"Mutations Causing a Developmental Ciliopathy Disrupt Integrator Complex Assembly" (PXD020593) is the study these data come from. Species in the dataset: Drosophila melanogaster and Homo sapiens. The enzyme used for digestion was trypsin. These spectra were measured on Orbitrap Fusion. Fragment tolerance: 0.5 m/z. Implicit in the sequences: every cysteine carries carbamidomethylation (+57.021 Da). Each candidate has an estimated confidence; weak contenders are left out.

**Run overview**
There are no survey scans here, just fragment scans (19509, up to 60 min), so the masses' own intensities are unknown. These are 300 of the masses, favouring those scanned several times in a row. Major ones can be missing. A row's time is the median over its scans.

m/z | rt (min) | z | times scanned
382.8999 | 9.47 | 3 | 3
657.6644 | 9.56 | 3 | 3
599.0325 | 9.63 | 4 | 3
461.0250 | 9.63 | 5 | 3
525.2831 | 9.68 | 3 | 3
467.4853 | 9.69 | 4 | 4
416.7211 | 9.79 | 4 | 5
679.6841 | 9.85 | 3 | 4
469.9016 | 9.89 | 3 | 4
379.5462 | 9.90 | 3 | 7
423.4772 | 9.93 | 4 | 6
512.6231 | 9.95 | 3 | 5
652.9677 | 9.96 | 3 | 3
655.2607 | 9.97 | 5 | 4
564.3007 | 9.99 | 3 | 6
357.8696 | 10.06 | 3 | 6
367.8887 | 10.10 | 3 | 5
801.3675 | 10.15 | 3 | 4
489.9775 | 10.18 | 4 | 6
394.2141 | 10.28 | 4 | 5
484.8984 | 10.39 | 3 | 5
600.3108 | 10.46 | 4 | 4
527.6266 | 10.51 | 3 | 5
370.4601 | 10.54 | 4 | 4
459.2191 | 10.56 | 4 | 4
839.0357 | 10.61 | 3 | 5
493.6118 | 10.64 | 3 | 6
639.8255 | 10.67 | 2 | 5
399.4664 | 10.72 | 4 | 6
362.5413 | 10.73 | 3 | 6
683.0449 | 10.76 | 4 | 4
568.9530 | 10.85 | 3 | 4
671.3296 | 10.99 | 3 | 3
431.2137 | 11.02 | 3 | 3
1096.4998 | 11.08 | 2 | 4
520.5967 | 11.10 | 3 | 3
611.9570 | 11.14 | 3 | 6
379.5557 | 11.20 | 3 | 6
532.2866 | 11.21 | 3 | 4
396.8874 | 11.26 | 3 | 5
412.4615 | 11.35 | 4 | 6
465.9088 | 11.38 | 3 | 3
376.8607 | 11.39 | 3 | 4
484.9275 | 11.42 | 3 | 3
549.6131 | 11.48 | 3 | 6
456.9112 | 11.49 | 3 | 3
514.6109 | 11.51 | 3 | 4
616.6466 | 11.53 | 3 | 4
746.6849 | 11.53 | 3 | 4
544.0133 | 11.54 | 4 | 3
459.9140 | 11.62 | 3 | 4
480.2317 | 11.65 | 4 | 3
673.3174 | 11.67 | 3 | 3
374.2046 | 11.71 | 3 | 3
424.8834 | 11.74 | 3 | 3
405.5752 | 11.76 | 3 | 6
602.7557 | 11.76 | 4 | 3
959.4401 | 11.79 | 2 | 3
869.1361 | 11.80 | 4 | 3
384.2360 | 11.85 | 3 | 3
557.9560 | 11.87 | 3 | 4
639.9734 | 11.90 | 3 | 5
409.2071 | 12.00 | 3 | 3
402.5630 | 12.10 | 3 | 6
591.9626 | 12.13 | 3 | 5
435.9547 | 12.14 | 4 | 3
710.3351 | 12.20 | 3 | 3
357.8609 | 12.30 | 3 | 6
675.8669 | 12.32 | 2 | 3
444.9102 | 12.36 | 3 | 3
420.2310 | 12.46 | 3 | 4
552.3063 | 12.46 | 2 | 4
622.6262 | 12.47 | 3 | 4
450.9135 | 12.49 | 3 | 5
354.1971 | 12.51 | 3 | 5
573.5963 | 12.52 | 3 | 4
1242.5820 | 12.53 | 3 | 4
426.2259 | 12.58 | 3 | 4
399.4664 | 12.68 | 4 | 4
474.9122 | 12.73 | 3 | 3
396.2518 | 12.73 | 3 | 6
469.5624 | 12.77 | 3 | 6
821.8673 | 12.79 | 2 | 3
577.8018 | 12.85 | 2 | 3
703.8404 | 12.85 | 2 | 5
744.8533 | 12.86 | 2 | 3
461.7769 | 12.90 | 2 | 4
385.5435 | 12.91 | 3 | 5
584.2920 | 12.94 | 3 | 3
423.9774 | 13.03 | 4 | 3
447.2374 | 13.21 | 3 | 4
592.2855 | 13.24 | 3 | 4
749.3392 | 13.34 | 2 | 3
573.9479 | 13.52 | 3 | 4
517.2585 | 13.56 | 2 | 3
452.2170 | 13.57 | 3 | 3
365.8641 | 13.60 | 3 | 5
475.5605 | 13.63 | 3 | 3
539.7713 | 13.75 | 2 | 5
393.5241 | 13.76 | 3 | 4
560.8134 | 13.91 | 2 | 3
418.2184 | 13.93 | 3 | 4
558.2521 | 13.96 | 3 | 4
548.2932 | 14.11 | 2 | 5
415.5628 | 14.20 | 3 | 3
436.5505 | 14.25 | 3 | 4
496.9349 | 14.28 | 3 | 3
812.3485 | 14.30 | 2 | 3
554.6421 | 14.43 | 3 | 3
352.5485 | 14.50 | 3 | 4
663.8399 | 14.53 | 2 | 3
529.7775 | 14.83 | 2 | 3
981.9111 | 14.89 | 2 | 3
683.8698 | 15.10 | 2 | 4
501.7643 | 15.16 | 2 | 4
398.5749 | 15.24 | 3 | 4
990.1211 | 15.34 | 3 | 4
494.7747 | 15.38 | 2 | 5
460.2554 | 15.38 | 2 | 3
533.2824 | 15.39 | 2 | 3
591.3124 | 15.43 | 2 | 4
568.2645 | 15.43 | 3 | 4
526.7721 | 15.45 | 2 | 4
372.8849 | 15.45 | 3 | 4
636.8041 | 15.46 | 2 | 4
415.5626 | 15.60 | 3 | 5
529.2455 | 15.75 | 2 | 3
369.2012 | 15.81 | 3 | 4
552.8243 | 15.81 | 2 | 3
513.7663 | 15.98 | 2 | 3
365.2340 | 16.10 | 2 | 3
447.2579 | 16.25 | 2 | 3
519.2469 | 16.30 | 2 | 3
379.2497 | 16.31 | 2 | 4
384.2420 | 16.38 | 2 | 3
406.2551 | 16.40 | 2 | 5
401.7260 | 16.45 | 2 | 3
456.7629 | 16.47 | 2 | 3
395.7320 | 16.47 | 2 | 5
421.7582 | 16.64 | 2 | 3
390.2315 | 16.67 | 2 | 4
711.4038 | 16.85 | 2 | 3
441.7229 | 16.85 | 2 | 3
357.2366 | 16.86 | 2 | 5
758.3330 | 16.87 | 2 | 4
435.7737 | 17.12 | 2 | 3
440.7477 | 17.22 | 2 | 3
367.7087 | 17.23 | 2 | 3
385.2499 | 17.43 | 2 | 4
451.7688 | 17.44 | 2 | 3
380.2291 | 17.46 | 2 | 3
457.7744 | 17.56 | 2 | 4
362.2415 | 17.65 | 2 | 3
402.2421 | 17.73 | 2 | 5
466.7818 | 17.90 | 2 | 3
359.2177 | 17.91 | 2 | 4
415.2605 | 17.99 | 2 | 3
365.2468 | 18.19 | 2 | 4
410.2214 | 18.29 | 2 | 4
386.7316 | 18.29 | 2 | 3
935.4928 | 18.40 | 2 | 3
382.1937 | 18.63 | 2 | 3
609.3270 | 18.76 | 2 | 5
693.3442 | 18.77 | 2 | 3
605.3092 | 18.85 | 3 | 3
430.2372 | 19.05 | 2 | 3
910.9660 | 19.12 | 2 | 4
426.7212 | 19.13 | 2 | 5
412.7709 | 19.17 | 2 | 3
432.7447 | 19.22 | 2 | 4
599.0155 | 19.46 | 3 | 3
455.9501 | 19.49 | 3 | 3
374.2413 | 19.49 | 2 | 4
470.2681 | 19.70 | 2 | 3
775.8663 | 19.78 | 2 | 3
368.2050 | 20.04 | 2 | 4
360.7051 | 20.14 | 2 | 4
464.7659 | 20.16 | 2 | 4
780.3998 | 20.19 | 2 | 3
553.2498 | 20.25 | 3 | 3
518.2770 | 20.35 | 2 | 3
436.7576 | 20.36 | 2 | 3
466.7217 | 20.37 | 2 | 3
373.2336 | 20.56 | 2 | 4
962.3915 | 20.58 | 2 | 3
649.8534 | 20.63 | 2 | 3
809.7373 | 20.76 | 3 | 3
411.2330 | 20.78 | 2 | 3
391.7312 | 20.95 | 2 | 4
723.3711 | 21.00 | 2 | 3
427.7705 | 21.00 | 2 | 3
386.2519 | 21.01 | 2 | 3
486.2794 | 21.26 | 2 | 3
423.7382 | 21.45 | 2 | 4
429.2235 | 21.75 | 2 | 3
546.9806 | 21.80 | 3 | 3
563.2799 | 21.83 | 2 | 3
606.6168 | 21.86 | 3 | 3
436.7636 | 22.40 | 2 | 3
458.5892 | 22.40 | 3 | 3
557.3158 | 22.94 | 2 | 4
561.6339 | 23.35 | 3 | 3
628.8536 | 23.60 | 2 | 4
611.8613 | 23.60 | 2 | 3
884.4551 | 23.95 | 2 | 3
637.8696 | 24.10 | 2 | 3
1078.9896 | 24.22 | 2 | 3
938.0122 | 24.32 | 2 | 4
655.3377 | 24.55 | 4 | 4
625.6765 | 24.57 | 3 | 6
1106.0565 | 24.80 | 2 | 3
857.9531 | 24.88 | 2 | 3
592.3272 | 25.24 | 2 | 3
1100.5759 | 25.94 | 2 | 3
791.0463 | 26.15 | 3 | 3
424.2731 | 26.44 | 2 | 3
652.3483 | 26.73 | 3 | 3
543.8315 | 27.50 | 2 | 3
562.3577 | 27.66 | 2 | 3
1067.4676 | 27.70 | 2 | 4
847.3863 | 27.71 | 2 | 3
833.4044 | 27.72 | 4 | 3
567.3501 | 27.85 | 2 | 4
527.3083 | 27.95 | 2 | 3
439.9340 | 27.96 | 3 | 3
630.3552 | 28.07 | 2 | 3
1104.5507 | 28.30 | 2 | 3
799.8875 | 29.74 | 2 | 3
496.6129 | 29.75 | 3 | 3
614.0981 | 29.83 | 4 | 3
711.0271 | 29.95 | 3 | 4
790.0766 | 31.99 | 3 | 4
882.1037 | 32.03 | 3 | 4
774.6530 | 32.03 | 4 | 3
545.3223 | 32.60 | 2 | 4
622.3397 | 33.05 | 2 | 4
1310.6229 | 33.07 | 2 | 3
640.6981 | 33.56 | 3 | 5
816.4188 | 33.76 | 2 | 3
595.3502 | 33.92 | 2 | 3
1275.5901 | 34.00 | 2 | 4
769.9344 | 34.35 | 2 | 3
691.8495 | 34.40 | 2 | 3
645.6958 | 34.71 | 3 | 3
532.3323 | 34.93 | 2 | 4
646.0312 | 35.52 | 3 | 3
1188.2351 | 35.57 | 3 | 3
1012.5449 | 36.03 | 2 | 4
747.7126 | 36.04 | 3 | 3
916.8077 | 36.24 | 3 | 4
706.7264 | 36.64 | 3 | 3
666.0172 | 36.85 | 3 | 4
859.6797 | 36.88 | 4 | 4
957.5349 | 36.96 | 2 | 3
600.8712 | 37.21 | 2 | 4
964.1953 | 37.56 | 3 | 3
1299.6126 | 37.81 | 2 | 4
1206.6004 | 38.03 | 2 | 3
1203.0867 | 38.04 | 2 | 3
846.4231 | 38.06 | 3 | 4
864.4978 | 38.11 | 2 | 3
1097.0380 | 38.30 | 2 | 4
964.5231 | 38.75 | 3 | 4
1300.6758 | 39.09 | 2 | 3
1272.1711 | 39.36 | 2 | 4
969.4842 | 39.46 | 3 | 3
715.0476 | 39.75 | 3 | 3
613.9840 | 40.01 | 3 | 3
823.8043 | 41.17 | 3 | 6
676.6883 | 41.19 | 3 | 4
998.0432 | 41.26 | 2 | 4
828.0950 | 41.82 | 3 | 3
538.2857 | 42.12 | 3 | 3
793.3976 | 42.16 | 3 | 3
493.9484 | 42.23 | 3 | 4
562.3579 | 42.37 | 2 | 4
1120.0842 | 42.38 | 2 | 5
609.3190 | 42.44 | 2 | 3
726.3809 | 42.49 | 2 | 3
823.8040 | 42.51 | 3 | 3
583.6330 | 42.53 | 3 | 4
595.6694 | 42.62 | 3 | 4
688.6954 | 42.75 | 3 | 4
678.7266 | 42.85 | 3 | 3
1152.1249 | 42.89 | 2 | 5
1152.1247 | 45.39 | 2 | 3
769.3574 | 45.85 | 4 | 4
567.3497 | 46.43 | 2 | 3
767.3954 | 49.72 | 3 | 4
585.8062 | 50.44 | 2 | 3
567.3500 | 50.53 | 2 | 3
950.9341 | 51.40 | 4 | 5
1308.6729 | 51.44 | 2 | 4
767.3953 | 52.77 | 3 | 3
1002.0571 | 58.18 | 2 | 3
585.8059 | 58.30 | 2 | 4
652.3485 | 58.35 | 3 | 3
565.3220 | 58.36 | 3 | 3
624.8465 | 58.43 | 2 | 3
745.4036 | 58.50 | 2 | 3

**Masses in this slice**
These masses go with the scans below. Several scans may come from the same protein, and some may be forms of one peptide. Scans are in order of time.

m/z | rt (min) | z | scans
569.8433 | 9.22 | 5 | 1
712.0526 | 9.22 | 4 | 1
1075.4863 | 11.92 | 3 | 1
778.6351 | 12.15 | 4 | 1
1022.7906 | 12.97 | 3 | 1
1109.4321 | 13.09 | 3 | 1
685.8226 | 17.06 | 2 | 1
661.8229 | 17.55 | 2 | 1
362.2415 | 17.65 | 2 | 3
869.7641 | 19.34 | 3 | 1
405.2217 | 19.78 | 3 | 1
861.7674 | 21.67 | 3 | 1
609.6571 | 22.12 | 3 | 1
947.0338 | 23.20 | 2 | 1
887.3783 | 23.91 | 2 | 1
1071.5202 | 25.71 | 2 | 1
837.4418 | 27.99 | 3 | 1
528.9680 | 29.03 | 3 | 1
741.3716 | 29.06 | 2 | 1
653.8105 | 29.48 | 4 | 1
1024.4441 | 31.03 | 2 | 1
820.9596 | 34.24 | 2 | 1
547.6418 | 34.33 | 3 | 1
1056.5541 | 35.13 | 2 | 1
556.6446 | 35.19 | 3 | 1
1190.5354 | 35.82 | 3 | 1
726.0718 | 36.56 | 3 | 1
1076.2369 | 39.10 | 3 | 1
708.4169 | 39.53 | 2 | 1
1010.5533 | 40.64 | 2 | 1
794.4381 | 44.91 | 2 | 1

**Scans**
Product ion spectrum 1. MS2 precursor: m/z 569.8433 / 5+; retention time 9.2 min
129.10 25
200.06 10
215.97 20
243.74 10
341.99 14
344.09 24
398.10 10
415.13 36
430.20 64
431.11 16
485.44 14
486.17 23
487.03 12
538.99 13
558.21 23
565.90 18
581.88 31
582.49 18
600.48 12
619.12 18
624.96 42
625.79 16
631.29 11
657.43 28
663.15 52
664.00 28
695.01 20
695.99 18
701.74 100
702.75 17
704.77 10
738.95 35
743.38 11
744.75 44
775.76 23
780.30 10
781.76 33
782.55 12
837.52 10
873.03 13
Ions assigned: 430.20 (y4), 558.21 (y5), 485.44 (y8++), 538.99 (y13+++), 581.88 (y14+++), 624.96 (y15+++), 701.74 (y17+++), 744.75 (y18+++), 215.97 (b2), 344.09 (b3), 415.13 (b4), 486.17 (b5), 243.74 (b5++), 398.10 (b4-NH3), 663.15 (y16+++ or y11++), 743.38 (y12++ or b7), 431.11 (y4 isotope)
Shortlist:
1. SQQAAQEDDEEECRAENCHKPTGR - near certain
Source protein: Lysine-specific demethylase 5 (Kdm5, Q9VMJ7, Drosophila melanogaster)

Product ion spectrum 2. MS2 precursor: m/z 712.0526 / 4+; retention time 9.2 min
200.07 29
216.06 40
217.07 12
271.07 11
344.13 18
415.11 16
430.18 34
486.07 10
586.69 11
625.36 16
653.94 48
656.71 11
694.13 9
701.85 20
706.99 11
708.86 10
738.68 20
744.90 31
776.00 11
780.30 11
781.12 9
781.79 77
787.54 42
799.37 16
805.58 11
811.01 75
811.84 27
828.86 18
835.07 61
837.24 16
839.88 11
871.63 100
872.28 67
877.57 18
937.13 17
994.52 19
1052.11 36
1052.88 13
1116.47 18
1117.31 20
The same neutral mass as scan 1, in a different charge state and at about the same time. Recurring here: that scan's b2, b3, b4, b5, y4, y17+++ and y18+++.
Ions assigned: 430.18 (y4), 937.13 (y15++), 994.52 (y16++), 1052.11 (y17++), 701.85 (y17+++), 1116.47 (y18++), 744.90 (y18+++), 787.54 (y19+++), 811.01 (y20+++), 835.07 (y21+++), 877.57 (y22+++), 216.06 (b2), 344.13 (b3), 415.11 (b4), 486.07 (b5), 872.28 (y14++ or b22+++)
Shortlist:
1. SQQAAQEDDEEECRAENCHKPTGR - very likely
Source protein: Lysine-specific demethylase 5 (Kdm5, Q9VMJ7, Drosophila melanogaster)

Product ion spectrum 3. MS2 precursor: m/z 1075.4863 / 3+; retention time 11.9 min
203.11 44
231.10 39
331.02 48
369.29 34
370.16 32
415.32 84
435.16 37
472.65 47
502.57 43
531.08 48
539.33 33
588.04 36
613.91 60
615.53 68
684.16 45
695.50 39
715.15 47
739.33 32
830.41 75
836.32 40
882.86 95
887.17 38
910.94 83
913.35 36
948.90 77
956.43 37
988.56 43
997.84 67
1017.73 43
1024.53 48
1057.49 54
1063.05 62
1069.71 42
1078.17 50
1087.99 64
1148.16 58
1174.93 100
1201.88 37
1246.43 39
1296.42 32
Ions assigned: 331.02 (y2), 882.86 (y20++), 910.94 (y21++), 1017.73 (y24++), 1174.93 (y28++), 1246.43 (y30++), 1296.42 (y31++), 231.10 (b2), 531.08 (b5), 997.84 (b24++), 203.11 (a2)
Shortlist:
1. TEADNTTAANSGGGGVGSGTSSGGGASAN(deam)GTATPARR at M+1 - likely
Source protein: Lysine-specific demethylase 5 (Kdm5, Q9VMJ7, Drosophila melanogaster), if the peptide is right

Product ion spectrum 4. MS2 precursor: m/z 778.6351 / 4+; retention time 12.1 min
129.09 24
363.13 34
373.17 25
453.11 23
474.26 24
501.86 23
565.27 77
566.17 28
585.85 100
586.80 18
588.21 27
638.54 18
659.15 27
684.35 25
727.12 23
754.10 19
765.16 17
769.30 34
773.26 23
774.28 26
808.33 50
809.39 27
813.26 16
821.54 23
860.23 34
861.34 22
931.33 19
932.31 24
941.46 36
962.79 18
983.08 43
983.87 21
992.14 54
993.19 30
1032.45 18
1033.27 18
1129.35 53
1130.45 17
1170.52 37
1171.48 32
Ions assigned: 373.17 (y3), 474.26 (y4), 588.21 (y5), 659.15 (y6), 773.26 (y7), 860.23 (y8), 931.33 (y9), 1032.45 (y10), 1129.35 (y11), 808.33 (b7), 453.11 (b8++), 501.86 (b9++), 1170.52 (b11), 585.85 (b11++), 941.46 (b20++), 992.14 (b21++), 932.31 (b20-H2O++), 983.08 (b21-H2O++), 565.27 (y11++ or a5), 774.28 (p-H2O++++), 809.39 (b7 isotope), 861.34 (y8 isotope), 1130.45 (y11 isotope), 1171.48 (b11 isotope)
Shortlist:
1. NKPRPSQPPPAPPSN(deam)GSGGGTPTASNANTPTR - very likely
Source protein: Wiskott-Aldrich syndrome protein family member (SCAR, F2FB81, Drosophila melanogaster)

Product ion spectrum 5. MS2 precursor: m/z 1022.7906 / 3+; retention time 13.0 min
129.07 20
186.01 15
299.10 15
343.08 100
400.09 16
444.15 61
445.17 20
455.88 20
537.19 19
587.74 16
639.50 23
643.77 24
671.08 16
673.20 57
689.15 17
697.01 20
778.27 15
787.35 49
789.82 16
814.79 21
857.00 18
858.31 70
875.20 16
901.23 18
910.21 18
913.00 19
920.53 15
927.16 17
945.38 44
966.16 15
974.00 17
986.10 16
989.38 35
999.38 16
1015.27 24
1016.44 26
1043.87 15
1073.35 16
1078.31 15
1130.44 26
Ions assigned: 343.08 (y3), 444.15 (y4), 673.20 (y7), 787.35 (y8), 858.31 (y9), 945.38 (y10), 1016.44 (y11), 1073.35 (y12), 537.19 (y12++), 1130.44 (y13), 910.21 (y22++), 875.20 (b9), 989.38 (b10), 999.38 (y11-NH3), 445.17 (y4 isotope)
Shortlist:
1. TEADNTTAANSGGGGVGSGTSSGGGASANGTATPAR - very likely
Source protein: Lysine-specific demethylase 5 (Kdm5, Q9VMJ7, Drosophila melanogaster)

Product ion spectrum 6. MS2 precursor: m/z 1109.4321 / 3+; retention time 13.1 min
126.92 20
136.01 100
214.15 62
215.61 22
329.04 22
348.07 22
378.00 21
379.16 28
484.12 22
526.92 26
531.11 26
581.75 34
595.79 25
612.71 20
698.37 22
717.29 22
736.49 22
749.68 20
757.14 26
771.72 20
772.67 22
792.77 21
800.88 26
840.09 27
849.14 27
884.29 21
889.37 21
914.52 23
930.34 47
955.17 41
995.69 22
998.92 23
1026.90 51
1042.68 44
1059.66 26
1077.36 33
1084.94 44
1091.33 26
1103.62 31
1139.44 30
Ions assigned: -
Shortlist: unknown

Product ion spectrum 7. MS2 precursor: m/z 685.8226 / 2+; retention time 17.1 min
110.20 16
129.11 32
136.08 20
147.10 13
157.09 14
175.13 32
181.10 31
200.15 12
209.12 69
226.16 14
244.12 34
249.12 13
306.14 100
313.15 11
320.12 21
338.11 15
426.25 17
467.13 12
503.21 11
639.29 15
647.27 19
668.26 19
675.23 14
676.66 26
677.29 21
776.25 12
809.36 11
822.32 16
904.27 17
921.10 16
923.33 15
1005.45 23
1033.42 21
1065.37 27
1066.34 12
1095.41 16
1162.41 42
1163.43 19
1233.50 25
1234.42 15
Ions assigned: 175.13 (y1), 306.14 (y2), 647.27 (y5), 776.25 (y6), 904.27 (y7), 1033.42 (y8), 1162.41 (y9), 1233.50 (y10), 209.12 (b2), 338.11 (b3), 467.13 (b4), 1065.37 (b9), 157.09 (y1-H2O), 320.12 (b3-H2O), 181.10 (a2), 676.66 (p-H2O++), 1066.34 (b9 isotope), 1163.43 (y9 isotope), 1234.42 (y10 isotope)
Shortlist:
1. HAEEQELLDMR - near certain
Source protein: Lysine-specific demethylase 5 (Kdm5, Q9VMJ7, Drosophila melanogaster)

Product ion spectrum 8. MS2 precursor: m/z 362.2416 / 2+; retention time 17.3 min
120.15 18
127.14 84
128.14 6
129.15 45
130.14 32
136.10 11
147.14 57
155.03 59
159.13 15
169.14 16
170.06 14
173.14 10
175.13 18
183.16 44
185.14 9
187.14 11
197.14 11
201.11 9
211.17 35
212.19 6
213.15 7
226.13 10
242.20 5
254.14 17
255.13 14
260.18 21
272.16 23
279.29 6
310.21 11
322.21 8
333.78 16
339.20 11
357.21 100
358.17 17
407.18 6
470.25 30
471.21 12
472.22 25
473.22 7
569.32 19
Ions assigned: 147.14 (y1), 260.18 (y2), 357.21 (y3), 470.25 (y4), 569.32 (y5), 333.78 (y6++), 155.03 (b2), 254.14 (b3), 129.15 (y1-H2O), 242.20 (y2-H2O), 127.14 (a2), 226.13 (a3), 339.20 (y3-H2O or a4), 358.17 (y3 isotope), 471.21 (y4 isotope)
Shortlist:
1. GPVLPIK - near certain
Source protein: Large ribosomal subunit protein eL13 (RpL13, P41126, Drosophila melanogaster)

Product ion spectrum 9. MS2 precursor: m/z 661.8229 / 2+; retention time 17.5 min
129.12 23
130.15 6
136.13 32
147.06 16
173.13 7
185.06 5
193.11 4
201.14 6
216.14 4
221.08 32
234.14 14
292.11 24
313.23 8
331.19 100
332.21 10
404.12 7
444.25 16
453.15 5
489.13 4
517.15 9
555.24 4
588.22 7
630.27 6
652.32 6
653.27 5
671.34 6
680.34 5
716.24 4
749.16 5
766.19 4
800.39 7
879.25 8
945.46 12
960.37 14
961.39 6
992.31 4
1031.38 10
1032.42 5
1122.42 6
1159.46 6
Ions assigned: 147.06 (y1), 234.14 (y2), 331.19 (y3), 444.25 (y4), 671.34 (y6), 800.39 (y7), 960.37 (y8), 1031.38 (y9), 221.08 (b2), 292.11 (b3), 652.32 (b6), 766.19 (b7), 879.25 (b8), 992.31 (b9), 129.12 (y1-H2O), 216.14 (y2-H2O), 313.23 (y3-H2O), 749.16 (b7-NH3), 193.11 (a2), 961.39 (y8 isotope), 1032.42 (y9 isotope)
Shortlist:
1. YGAACENIIPSK - near certain
Source protein: HL01515p (Dmel\CG5973, Q9VM11, Drosophila melanogaster)

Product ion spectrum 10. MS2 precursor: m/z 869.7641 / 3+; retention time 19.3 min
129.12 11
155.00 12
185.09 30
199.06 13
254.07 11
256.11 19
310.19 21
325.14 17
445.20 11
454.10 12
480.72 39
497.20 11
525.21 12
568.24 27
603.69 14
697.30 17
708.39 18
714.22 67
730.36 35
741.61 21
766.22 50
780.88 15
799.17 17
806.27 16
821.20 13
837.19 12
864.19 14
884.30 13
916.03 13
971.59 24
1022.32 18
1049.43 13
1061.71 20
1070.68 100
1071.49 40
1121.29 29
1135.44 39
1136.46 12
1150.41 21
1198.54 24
Ions assigned: 310.19 (y2), 697.30 (y7), 884.30 (y18++), 971.59 (y20++), 1022.32 (y21++), 1070.68 (y22++), 714.22 (y22+++), 1121.29 (y23++), 1198.54 (y25++), 799.17 (y25+++), 129.12 (y1-H2O), 1061.71 (y22-H2O++), 185.09 (a2)
Shortlist:
1. VLGPTPTSSGSGSTPVKLEDGGGTDYK - very likely
Source protein: Lysine-specific demethylase 5 (Kdm5, Q9VMJ7, Drosophila melanogaster)

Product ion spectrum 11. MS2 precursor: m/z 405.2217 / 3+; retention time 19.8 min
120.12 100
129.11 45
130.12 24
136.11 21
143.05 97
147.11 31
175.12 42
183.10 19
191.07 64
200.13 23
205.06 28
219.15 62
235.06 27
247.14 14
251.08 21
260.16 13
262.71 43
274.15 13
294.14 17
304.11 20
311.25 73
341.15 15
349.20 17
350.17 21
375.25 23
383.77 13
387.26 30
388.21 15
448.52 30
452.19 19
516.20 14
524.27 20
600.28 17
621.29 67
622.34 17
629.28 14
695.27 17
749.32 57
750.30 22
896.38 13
Ions assigned: 175.12 (y1), 274.15 (y2), 387.26 (y3), 524.27 (y4), 262.71 (y4++), 621.29 (y5), 311.25 (y5++), 749.32 (y7), 375.25 (y7++), 896.38 (y8), 448.52 (y8++), 219.15 (b2), 191.07 (a2), 120.12 (Imm-F), 622.34 (y5 isotope), 750.30 (y7 isotope)
Shortlist:
1. SMVFGAPHLVR - near certain
Source protein: Protein male-specific lethal-3 (msl-3, P50536, Drosophila melanogaster)

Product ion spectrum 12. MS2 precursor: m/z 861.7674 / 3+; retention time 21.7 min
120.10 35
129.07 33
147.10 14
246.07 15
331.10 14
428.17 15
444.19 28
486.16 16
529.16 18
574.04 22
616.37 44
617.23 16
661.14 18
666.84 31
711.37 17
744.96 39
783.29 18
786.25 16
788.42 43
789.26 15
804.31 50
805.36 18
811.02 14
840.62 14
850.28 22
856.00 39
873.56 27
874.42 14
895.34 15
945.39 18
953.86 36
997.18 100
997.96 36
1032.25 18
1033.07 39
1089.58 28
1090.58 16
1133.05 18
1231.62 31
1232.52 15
Ions assigned: 147.10 (y1), 246.07 (y2), 804.31 (y8), 1231.62 (y12), 616.37 (y12++), 666.84 (y13++), 744.96 (y15++), 788.42 (y16++), 873.56 (y18++), 953.86 (y19++), 997.18 (y20++), 1089.58 (y22++), 1133.05 (y23++), 895.34 (b9), 129.07 (y1-H2O), 661.14 (b7-NH3), 856.00 (p-H2O+++), 120.10 (Imm-F), 805.36 (y8 isotope), 1232.52 (y12 isotope)
Shortlist:
1. FGNSNASCGLSGVTPTTKPSAGVFVK - near certain
Source protein: Lysine-specific demethylase 5 (Kdm5, Q9VMJ7, Drosophila melanogaster)

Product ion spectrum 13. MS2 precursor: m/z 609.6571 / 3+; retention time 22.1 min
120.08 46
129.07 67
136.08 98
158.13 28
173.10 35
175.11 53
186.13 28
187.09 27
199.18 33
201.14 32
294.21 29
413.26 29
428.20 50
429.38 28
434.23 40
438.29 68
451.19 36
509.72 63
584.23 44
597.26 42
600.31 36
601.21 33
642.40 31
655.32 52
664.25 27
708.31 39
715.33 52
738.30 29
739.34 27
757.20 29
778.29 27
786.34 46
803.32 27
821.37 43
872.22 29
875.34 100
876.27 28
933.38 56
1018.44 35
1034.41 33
Ions assigned: 175.11 (y1), 451.19 (y3), 664.25 (y5), 778.29 (y6), 875.34 (y7), 438.29 (y7++), 708.31 (b7), 821.37 (b8), 803.32 (b8-H2O), 136.08 (Imm-Y), 876.27 (y7 isotope)
Shortlist:
1. ALVHGETLMPNNVIYR - very likely
Source protein: Wiskott-Aldrich syndrome protein family member (SCAR, F2FB81, Drosophila melanogaster)

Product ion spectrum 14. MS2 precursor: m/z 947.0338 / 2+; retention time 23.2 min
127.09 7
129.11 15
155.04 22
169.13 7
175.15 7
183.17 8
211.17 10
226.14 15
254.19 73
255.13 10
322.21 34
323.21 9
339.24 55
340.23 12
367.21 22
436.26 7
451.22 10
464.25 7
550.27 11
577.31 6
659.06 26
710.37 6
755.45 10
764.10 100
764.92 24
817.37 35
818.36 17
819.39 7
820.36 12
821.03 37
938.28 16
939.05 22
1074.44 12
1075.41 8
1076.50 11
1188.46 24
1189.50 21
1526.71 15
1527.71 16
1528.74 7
Against scan 8, the neutral mass is about 1169.58 Da heavier. Recurring here: that scan's b2 and b3. Shifted by that mass: scan 8's y3 to 1526.71 (y13 here).
Ions assigned: 175.15 (y1), 322.21 (y2), 451.22 (y3), 550.27 (y4), 817.37 (y7), 1074.44 (y9), 1188.46 (y10), 659.06 (y11++), 1526.71 (y13), 764.10 (y13++), 820.36 (y14++), 155.04 (b2), 254.19 (b3), 367.21 (b4), 464.25 (b5), 577.31 (b6), 1076.50 (b10), 127.09 (a2), 226.14 (a3), 339.24 (a4), 436.26 (a5), 938.28 (p-H2O++), 818.36 (y7 isotope), 1075.41 (y9 isotope), 1189.50 (y10 isotope), 1527.71 (y13 isotope)
Shortlist:
1. GPVLPIKNEQPAVVEFR - near certain
Source protein: Large ribosomal subunit protein eL13 (RpL13, P41126, Drosophila melanogaster)

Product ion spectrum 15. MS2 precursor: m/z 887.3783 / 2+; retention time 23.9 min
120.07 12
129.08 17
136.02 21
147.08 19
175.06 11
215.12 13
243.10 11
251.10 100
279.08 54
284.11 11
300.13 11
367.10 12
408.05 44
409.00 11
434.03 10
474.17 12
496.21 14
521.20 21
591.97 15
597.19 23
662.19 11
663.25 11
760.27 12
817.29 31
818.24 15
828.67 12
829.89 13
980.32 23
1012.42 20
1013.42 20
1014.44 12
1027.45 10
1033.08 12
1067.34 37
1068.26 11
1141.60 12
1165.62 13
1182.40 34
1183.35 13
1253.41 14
Ions assigned: 147.08 (y1), 367.10 (y3), 496.21 (y4), 597.19 (y5), 760.27 (y6), 817.29 (y7), 980.32 (y8), 1067.34 (y9), 1182.40 (y10), 1253.41 (y11), 829.89 (y14++), 279.08 (b2), 408.05 (b3), 521.20 (b4), 129.08 (y1-H2O), 251.10 (a2), 136.02 (Imm-Y), 409.00 (b3 isotope), 818.24 (y7 isotope), 1068.26 (y9 isotope), 1183.35 (y10 isotope)
Shortlist:
1. DYELADSYGYTEGYK - near certain
Source protein: HL01515p (Dmel\CG5973, Q9VM11, Drosophila melanogaster)

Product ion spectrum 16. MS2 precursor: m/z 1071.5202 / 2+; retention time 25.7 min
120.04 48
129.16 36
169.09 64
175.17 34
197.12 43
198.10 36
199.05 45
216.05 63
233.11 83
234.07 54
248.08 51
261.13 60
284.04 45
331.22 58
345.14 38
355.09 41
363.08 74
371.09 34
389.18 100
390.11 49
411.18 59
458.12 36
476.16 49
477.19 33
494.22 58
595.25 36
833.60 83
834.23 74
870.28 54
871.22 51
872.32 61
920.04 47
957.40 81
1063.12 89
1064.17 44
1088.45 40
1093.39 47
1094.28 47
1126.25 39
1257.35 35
Ions assigned: 248.08 (y2), 363.08 (y3), 494.22 (y4), 595.25 (y5), 870.28 (y8), 957.40 (y9), 261.13 (b2), 389.18 (b3), 476.16 (b4), 371.09 (b3-H2O), 458.12 (b4-H2O), 233.11 (a2), 120.04 (Imm-F)
Shortlist:
1. LFQSPVVDGELSSSTTMDTK - very likely
Source protein: YEATS domain-containing protein 4 (Gas41, Q9VM63, Drosophila melanogaster)

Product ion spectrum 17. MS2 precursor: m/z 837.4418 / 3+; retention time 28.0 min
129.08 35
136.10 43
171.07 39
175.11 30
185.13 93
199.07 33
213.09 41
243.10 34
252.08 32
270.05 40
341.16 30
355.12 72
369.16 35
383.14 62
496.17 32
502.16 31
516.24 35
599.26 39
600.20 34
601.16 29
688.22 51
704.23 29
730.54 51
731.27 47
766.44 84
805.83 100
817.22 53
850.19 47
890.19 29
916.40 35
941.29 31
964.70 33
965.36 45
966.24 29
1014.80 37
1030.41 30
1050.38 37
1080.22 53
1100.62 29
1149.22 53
Ions assigned: 175.11 (y1), 516.24 (y4), 688.22 (y6), 817.22 (y7), 916.40 (y8), 1030.41 (y9), 850.19 (y15++), 965.36 (y17++), 1014.80 (y18++), 1050.38 (y19++), 1100.62 (y20++), 1149.22 (y21++), 766.44 (y21+++), 213.09 (b2), 185.13 (a2)
Shortlist:
1. VIPTAVTEGLELQQNVEATHFGR at M+1 - near certain
Source protein: Protein rotatin homolog (ana3, A1Z8X3, Drosophila melanogaster)

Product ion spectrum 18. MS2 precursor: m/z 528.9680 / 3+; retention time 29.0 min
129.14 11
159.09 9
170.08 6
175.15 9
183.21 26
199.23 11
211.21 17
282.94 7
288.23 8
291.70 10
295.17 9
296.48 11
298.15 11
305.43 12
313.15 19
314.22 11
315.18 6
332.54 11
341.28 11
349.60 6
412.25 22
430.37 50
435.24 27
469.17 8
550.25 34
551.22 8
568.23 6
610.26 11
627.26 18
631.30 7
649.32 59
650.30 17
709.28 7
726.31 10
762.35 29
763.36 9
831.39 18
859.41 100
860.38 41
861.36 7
Ions assigned: 175.15 (y1), 435.24 (y3), 550.25 (y4), 649.32 (y5), 762.35 (y6), 859.41 (y7), 430.37 (y7++), 315.18 (b2), 627.26 (b5), 726.31 (b6), 469.17 (b8++), 631.30 (y5-H2O), 298.15 (b2-NH3), 610.26 (b5-NH3), 709.28 (b6-NH3), 412.25 (b3 or b7++), 159.09 (Imm-W), 551.22 (y4 isotope), 650.30 (y5 isotope), 763.36 (y6 isotope), 860.38 (y7 isotope)
Shortlist:
1. WKPSQVPLVDLFR - near certain
Source protein: HL01515p (Dmel\CG5973, Q9VM11, Drosophila melanogaster)

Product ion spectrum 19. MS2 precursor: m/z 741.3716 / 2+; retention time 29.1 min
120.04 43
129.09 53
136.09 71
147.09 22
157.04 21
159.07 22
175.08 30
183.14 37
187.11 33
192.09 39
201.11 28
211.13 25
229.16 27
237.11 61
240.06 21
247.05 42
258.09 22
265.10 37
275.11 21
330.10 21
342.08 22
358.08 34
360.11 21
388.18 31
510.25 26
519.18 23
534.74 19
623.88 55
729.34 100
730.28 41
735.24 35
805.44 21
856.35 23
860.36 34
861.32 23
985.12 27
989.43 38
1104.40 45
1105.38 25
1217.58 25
Ions assigned: 147.09 (y1), 275.11 (y2), 388.18 (y3), 519.18 (y4), 729.34 (y6), 860.36 (y7), 989.43 (y8), 1104.40 (y9), 1217.58 (y10), 265.10 (b2), 129.09 (y1-H2O), 258.09 (y2-NH3), 247.05 (b2-H2O), 360.11 (b3-H2O), 735.24 (b6-H2O), 237.11 (a2), 730.28 (y6 isotope), 861.32 (y7 isotope), 1105.38 (y9 isotope)
Shortlist:
1. YTLDEMPLMLQK - near certain
Source protein: Lysine-specific demethylase 5 (Kdm5, Q9VMJ7, Drosophila melanogaster)

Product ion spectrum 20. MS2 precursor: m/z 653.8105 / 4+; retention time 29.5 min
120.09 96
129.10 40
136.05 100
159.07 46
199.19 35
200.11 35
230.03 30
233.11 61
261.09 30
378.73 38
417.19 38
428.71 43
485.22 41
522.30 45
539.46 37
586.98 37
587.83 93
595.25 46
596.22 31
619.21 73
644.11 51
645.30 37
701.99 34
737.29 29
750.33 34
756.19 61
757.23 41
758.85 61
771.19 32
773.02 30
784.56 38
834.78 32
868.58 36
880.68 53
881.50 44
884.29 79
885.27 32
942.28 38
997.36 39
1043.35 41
Ions assigned: 417.19 (y4), 619.21 (y6), 756.19 (y7), 378.73 (y7++), 942.28 (y8), 1043.35 (y9), 522.30 (y9++), 587.83 (y10++), 644.11 (y11++), 758.85 (y13++), 539.46 (y14+++), 261.09 (b2), 771.19 (b6), 884.29 (b7), 233.11 (a2), 997.36 (b8 or b16++), 120.09 (Imm-F), 159.07 (Imm-W), 885.27 (b7 isotope)
Shortlist:
1. LFEDHELLVDNLMTWHSDAGNR - near certain
Source protein: LD06925p (pico, Q9VWB7, Drosophila melanogaster)

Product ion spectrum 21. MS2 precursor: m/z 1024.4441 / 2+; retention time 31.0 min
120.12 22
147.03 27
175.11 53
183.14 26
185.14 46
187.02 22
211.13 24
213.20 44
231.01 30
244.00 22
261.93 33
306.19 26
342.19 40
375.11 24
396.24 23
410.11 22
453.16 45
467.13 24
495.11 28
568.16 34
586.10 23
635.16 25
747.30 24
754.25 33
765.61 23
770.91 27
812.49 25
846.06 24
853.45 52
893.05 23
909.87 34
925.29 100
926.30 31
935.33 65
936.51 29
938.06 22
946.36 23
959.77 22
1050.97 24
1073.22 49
Ions assigned: 175.11 (y1), 306.19 (y2), 453.16 (y3), 568.16 (y4), 754.25 (y5), 925.29 (y7), 213.20 (b2), 342.19 (b3), 185.14 (a2), 120.12 (Imm-F), 926.30 (y7 isotope)
Shortlist:
1. IVECTMNQFGNWDFMR - near certain
Source protein: mRNA-capping enzyme (mRNA-cap, Q9VY44, Drosophila melanogaster)

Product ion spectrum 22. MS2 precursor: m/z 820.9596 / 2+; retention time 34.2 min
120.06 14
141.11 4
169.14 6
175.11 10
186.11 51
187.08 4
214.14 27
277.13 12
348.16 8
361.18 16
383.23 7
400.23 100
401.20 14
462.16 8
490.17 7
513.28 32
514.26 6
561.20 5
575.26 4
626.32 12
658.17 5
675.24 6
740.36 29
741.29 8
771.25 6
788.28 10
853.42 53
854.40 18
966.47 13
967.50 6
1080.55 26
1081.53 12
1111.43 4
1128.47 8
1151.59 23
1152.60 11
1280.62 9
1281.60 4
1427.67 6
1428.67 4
Ions assigned: 175.11 (y1), 400.23 (y3), 513.28 (y4), 626.32 (y5), 740.36 (y6), 853.42 (y7), 966.47 (y8), 1080.55 (y9), 1151.59 (y10), 1280.62 (y11), 1427.67 (y12), 214.14 (b2), 361.18 (b3), 490.17 (b4), 561.20 (b5), 675.24 (b6), 788.28 (b7), 1128.47 (b10), 383.23 (y3-NH3), 658.17 (b6-NH3), 771.25 (b7-NH3), 1111.43 (b10-NH3), 186.11 (a2), 462.16 (a4), 120.06 (Imm-F), 401.20 (y3 isotope), 514.26 (y4 isotope), 741.29 (y6 isotope), 854.40 (y7 isotope), 967.50 (y8 isotope), 1081.53 (y9 isotope), 1152.60 (y10 isotope), 1281.60 (y11 isotope), 1428.67 (y12 isotope)
Shortlist:
1. NVFEANILNLLPQR - near certain
Source protein: HL01515p (Dmel\CG5973, Q9VM11, Drosophila melanogaster)

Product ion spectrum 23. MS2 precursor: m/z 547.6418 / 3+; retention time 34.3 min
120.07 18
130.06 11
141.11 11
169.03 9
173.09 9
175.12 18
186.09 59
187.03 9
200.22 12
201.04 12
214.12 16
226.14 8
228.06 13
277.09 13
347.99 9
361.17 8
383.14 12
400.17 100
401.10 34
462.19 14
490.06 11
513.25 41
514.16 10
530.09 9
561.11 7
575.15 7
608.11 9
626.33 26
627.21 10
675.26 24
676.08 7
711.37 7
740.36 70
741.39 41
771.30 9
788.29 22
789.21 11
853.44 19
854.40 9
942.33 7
The same neutral mass as scan 22, at another charge and at about the same time. Recurring here: that scan's b6, b7, y1, y3, y4, y5, y6 and y7.
Ions assigned: 175.12 (y1), 400.17 (y3), 513.25 (y4), 626.33 (y5), 740.36 (y6), 853.44 (y7), 214.12 (b2), 361.17 (b3), 490.06 (b4), 561.11 (b5), 675.26 (b6), 788.29 (b7), 383.14 (y3-NH3), 771.30 (b7-NH3), 186.09 (a2), 462.19 (a4), 120.07 (Imm-F), 401.10 (y3 isotope), 514.16 (y4 isotope), 627.21 (y5 isotope), 676.08 (b6 isotope), 741.39 (y6 isotope), 789.21 (b7 isotope), 854.40 (y7 isotope)
Shortlist:
1. NVFEANILNLLPQR - near certain
Source protein: HL01515p (Dmel\CG5973, Q9VM11, Drosophila melanogaster)

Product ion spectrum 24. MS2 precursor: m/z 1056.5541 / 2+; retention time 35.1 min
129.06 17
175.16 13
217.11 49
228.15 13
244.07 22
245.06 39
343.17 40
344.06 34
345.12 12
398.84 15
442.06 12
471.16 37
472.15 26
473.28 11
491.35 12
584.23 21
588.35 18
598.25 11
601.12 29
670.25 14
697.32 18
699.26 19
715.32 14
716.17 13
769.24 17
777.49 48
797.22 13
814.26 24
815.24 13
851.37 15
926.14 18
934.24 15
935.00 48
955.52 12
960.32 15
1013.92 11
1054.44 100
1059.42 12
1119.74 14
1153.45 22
Ions assigned: 175.16 (y1), 343.17 (y3), 471.16 (y4), 584.23 (y5), 697.32 (y6), 1054.44 (y9), 1153.45 (y10), 245.06 (b2), 588.35 (b5), 699.26 (b6-NH3), 217.11 (a2)
Shortlist:
1. MLPFVQENVPEMLLQPAR - near certain
Source protein: Uncharacterized protein (CG9114, C5I7B3, Drosophila melanogaster)

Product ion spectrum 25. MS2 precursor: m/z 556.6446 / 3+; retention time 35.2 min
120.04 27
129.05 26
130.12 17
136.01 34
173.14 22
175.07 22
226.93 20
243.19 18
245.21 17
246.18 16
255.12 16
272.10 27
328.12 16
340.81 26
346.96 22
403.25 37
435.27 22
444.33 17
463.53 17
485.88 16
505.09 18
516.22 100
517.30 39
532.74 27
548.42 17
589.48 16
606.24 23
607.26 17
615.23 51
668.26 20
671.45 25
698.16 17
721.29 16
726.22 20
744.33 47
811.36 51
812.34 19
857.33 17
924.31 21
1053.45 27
Ions assigned: 175.07 (y1), 272.10 (y2), 403.25 (y3), 516.22 (y4), 615.23 (y5), 744.33 (y6), 857.33 (y7), 485.88 (y8++), 811.36 (b7), 924.31 (b8), 1053.45 (b9), 255.12 (y2-NH3), 120.04 (Imm-F), 136.01 (Imm-Y), 517.30 (y4 isotope), 812.34 (b7 isotope)
Shortlist:
1. KGTFYTLLEVLMPR - near certain
Source protein: Lysine-specific demethylase 5 (Kdm5, Q9VMJ7, Drosophila melanogaster)

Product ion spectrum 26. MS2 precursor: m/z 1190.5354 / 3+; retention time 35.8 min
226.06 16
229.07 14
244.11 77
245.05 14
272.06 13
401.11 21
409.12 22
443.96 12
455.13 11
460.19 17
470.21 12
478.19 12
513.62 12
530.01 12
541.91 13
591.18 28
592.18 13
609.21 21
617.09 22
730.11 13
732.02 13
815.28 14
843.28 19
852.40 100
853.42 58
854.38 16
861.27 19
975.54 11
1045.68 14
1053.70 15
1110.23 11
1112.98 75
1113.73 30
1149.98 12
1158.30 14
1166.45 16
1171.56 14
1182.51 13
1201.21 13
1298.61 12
Ions assigned: 244.11 (y2), 852.40 (y8), 1298.61 (y22++), 1171.56 (y30+++), 272.06 (b3), 401.11 (b4), 530.01 (b5), 617.09 (b6), 861.27 (b8), 1166.45 (b20++), 226.06 (y2-H2O), 730.11 (b7-H2O), 843.28 (b8-H2O), 853.42 (y8 isotope)
Shortlist:
1. GDVEESMLLCDGCDDSYHTFCLLPPLTSIPK - very likely
Source protein: Lysine-specific demethylase 5 (Kdm5, Q9VMJ7, Drosophila melanogaster)

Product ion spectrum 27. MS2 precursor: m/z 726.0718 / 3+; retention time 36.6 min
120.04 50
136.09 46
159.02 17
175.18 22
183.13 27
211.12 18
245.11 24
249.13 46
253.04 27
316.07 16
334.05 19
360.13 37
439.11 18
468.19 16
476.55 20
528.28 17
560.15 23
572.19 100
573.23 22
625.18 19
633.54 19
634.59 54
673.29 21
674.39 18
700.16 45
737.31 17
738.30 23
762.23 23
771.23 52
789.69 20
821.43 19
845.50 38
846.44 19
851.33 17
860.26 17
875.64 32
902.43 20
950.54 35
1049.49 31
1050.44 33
Ions assigned: 360.13 (y3), 245.11 (y4++), 560.15 (y5), 673.29 (y6), 1049.49 (y9), 845.50 (y15++), 902.43 (y16++), 950.54 (y17++), 249.13 (a2), 120.04 (Imm-F), 136.09 (Imm-Y)
Shortlist:
1. LYPLLDDAIITQFLAEGKR - near certain
Source protein: Importin subunit beta (Fs(2)Ket, O18388, Drosophila melanogaster)

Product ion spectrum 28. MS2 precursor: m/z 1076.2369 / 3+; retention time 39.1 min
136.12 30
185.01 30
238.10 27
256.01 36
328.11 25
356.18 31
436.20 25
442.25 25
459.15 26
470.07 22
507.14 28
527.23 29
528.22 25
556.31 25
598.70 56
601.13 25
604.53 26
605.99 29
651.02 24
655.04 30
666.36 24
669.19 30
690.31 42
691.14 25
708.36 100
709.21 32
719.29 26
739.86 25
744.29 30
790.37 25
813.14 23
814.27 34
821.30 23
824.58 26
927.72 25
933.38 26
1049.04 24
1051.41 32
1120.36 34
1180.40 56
Ions assigned: 708.36 (y6), 821.30 (y7), 1051.41 (y9), 1180.40 (y10), 824.58 (y15++), 356.18 (b5), 556.31 (b7), 669.19 (b8), 655.04 (b15++), 690.31 (b16++), 790.37 (b18++), 256.01 (y2-H2O), 328.11 (a5), 136.12 (Imm-Y), 709.21 (y6 isotope)
Shortlist:
1. AAGGVSLLGGGLNQLAISPASLVEDDLPYSSVR - very likely
Source protein: B4, isoform A (B4, Q9VJX3, Drosophila melanogaster)

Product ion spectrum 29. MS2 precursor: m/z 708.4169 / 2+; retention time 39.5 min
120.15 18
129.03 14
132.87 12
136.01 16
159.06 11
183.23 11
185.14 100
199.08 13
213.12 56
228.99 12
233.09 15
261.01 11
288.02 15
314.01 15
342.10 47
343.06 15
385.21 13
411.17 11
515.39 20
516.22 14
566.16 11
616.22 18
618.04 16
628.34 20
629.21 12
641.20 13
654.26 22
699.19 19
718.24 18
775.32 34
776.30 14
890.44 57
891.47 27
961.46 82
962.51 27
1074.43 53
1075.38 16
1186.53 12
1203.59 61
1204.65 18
Ions assigned: 288.02 (y2), 515.39 (y4), 628.34 (y5), 775.32 (y6), 890.44 (y7), 961.46 (y8), 1074.43 (y9), 1203.59 (y10), 213.12 (b2), 342.10 (b3), 641.20 (b6), 1186.53 (y10-NH3), 185.14 (a2), 314.01 (a3), 699.19 (p-H2O++), 120.15 (Imm-F), 776.30 (y6 isotope), 891.47 (y7 isotope), 962.51 (y8 isotope), 1075.38 (y9 isotope), 1204.65 (y10 isotope)
Shortlist:
1. LVELADFINLLR - near certain
Source protein: Protein rotatin homolog (ana3, A1Z8X3, Drosophila melanogaster)

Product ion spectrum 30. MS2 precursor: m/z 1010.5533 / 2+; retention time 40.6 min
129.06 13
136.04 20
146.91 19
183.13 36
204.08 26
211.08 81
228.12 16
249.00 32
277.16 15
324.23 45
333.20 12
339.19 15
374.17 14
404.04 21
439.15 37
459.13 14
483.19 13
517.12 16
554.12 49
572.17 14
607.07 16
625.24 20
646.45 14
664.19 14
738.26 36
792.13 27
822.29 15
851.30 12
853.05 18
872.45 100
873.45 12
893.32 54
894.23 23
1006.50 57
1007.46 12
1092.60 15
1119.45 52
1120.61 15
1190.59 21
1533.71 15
Against scan 27, this peptide measures about 156.10 Da lighter. Shifted by that mass, divided by the ion's charge: that scan's y3 to 204.08 (y2 here), y5 to 404.04 (y4 here), y6 to 517.12 (y5 here), y9 to 893.32 (y8 here), y17++ to 872.45 (y16++ here).
Ions assigned: 146.91 (y1), 204.08 (y2), 333.20 (y3), 404.04 (y4), 517.12 (y5), 664.19 (y6), 792.13 (y7), 893.32 (y8), 1006.50 (y9), 1119.45 (y10), 1190.59 (y11), 1533.71 (y14), 872.45 (y16++), 277.16 (b2), 374.17 (b3), 249.00 (a2), 459.13 (a4), 572.17 (a5), 136.04 (Imm-Y), 894.23 (y8 isotope), 1007.46 (y9 isotope), 1120.61 (y10 isotope)
Shortlist:
1. LYPLLDDAIITQFLAEGK - near certain
Source protein: Importin subunit beta (Fs(2)Ket, O18388, Drosophila melanogaster)

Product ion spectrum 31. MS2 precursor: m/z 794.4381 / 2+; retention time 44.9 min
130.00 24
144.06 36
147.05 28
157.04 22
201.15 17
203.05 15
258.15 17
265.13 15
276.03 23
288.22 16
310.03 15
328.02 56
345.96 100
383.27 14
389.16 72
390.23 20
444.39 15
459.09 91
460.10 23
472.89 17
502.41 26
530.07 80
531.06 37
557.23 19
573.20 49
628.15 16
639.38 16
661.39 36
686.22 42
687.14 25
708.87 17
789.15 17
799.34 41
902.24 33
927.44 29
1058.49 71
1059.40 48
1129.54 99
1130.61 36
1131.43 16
Ions assigned: 147.05 (y1), 276.03 (y2), 389.16 (y3), 573.20 (y5), 686.22 (y6), 799.34 (y7), 927.44 (y8), 1058.49 (y9), 1129.54 (y10), 144.06 (b1), 345.96 (b3), 459.09 (b4), 530.07 (b5), 789.15 (b7), 902.24 (b8), 130.00 (y1-NH3), 328.02 (b3-H2O), 203.05 (a2), 390.23 (y3 isotope), 460.10 (b4 isotope), 531.06 (b5 isotope), 1059.40 (y9 isotope), 1130.61 (y10 isotope)
Shortlist:
1. (ac)-TSDIAMQLIAILEK - near certain
Source protein: Importin subunit beta (Fs(2)Ket, O18388, Drosophila melanogaster)

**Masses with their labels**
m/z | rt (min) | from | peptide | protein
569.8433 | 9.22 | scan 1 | SQQAAQEDDEEECRAENCHKPTGR | Kdm5
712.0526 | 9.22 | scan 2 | SQQAAQEDDEEECRAENCHKPTGR | Kdm5
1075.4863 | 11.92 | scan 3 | TEADNTTAANSGGGGVGSGTSSGGGASAN(deam)GTATPARR at M+1 (uncertain) | Kdm5, if the peptide is right
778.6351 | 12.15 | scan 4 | NKPRPSQPPPAPPSN(deam)GSGGGTPTASNANTPTR | SCAR
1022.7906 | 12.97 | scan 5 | TEADNTTAANSGGGGVGSGTSSGGGASANGTATPAR | Kdm5
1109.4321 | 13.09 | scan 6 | no label | -
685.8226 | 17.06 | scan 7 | HAEEQELLDMR | Kdm5
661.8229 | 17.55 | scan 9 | YGAACENIIPSK | HL01515p (Q9VM11)
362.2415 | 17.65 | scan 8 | GPVLPIK | RpL13
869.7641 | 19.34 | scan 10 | VLGPTPTSSGSGSTPVKLEDGGGTDYK | Kdm5
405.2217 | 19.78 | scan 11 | SMVFGAPHLVR | msl-3
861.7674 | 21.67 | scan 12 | FGNSNASCGLSGVTPTTKPSAGVFVK | Kdm5
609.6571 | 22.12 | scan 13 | ALVHGETLMPNNVIYR | SCAR
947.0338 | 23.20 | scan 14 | GPVLPIKNEQPAVVEFR | RpL13
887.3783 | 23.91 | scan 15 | DYELADSYGYTEGYK | HL01515p (Q9VM11)
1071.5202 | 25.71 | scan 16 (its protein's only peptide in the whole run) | LFQSPVVDGELSSSTTMDTK | Gas41 (rests on one peptide)
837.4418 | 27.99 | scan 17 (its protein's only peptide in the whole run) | VIPTAVTEGLELQQNVEATHFGR at M+1 | ana3 (rests on one peptide)
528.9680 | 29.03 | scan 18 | WKPSQVPLVDLFR | HL01515p (Q9VM11)
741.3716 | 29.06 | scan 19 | YTLDEMPLMLQK | Kdm5
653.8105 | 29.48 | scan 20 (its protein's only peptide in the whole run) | LFEDHELLVDNLMTWHSDAGNR | pico (rests on one peptide)
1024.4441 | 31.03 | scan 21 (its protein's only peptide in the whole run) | IVECTMNQFGNWDFMR | mRNA-cap (rests on one peptide)
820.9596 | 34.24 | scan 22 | NVFEANILNLLPQR | HL01515p (Q9VM11)
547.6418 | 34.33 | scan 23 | NVFEANILNLLPQR | HL01515p (Q9VM11)
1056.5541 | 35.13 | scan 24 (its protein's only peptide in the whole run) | MLPFVQENVPEMLLQPAR | Uncharacterized protein (C5I7B3) (rests on one peptide)
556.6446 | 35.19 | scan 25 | KGTFYTLLEVLMPR | Kdm5
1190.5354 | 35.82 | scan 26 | GDVEESMLLCDGCDDSYHTFCLLPPLTSIPK | Kdm5
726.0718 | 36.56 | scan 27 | LYPLLDDAIITQFLAEGKR | Fs(2)Ket
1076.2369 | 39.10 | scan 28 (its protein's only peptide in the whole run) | AAGGVSLLGGGLNQLAISPASLVEDDLPYSSVR | B4, isoform A (Q9VJX3) (rests on one peptide)
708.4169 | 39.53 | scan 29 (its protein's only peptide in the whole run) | LVELADFINLLR | ana3 (rests on one peptide)
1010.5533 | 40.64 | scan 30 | LYPLLDDAIITQFLAEGK | Fs(2)Ket
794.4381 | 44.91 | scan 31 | (ac)-TSDIAMQLIAILEK | Fs(2)Ket

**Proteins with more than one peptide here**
- Scans 1, 2, 5, 7, 10, 12, 19, 25 and 26: 8 peptides of Lysine-specific demethylase 5 (Kdm5, Q9VMJ7, Drosophila melanogaster). These scans cover residues 5-40, 319-345, 369-394, 457-487, 874-885, 1223-1236, 1269-1279 and 1744-1767 of its 1838 residues. Scan 3 may belong here too.
- Scans 4 and 13: 2 peptides of Wiskott-Aldrich syndrome protein family member (SCAR, F2FB81, Drosophila melanogaster). These scans cover residues 220-235 and 406-437 of its 674 residues.
- Scans 8 and 14: 2 peptides of Large ribosomal subunit protein eL13 (RpL13, P41126, Drosophila melanogaster). These scans cover residues 151-167 of its 218 residues.
- Scans 9, 15, 18, 22 and 23: 4 peptides of HL01515p (Dmel\CG5973, Q9VM11, Drosophila melanogaster). These scans cover residues 104-115, 118-131, 147-159 and 294-308 of its 311 residues.
- Scans 17 and 29: 2 peptides of Protein rotatin homolog (ana3, A1Z8X3, Drosophila melanogaster). These scans cover residues 887-909 and 1872-1883 of its 1977 residues.
- Scans 27, 30 and 31: 3 peptides of Importin subunit beta (Fs(2)Ket, O18388, Drosophila melanogaster). These scans cover residues 2-15 and 839-857 of its 884 residues.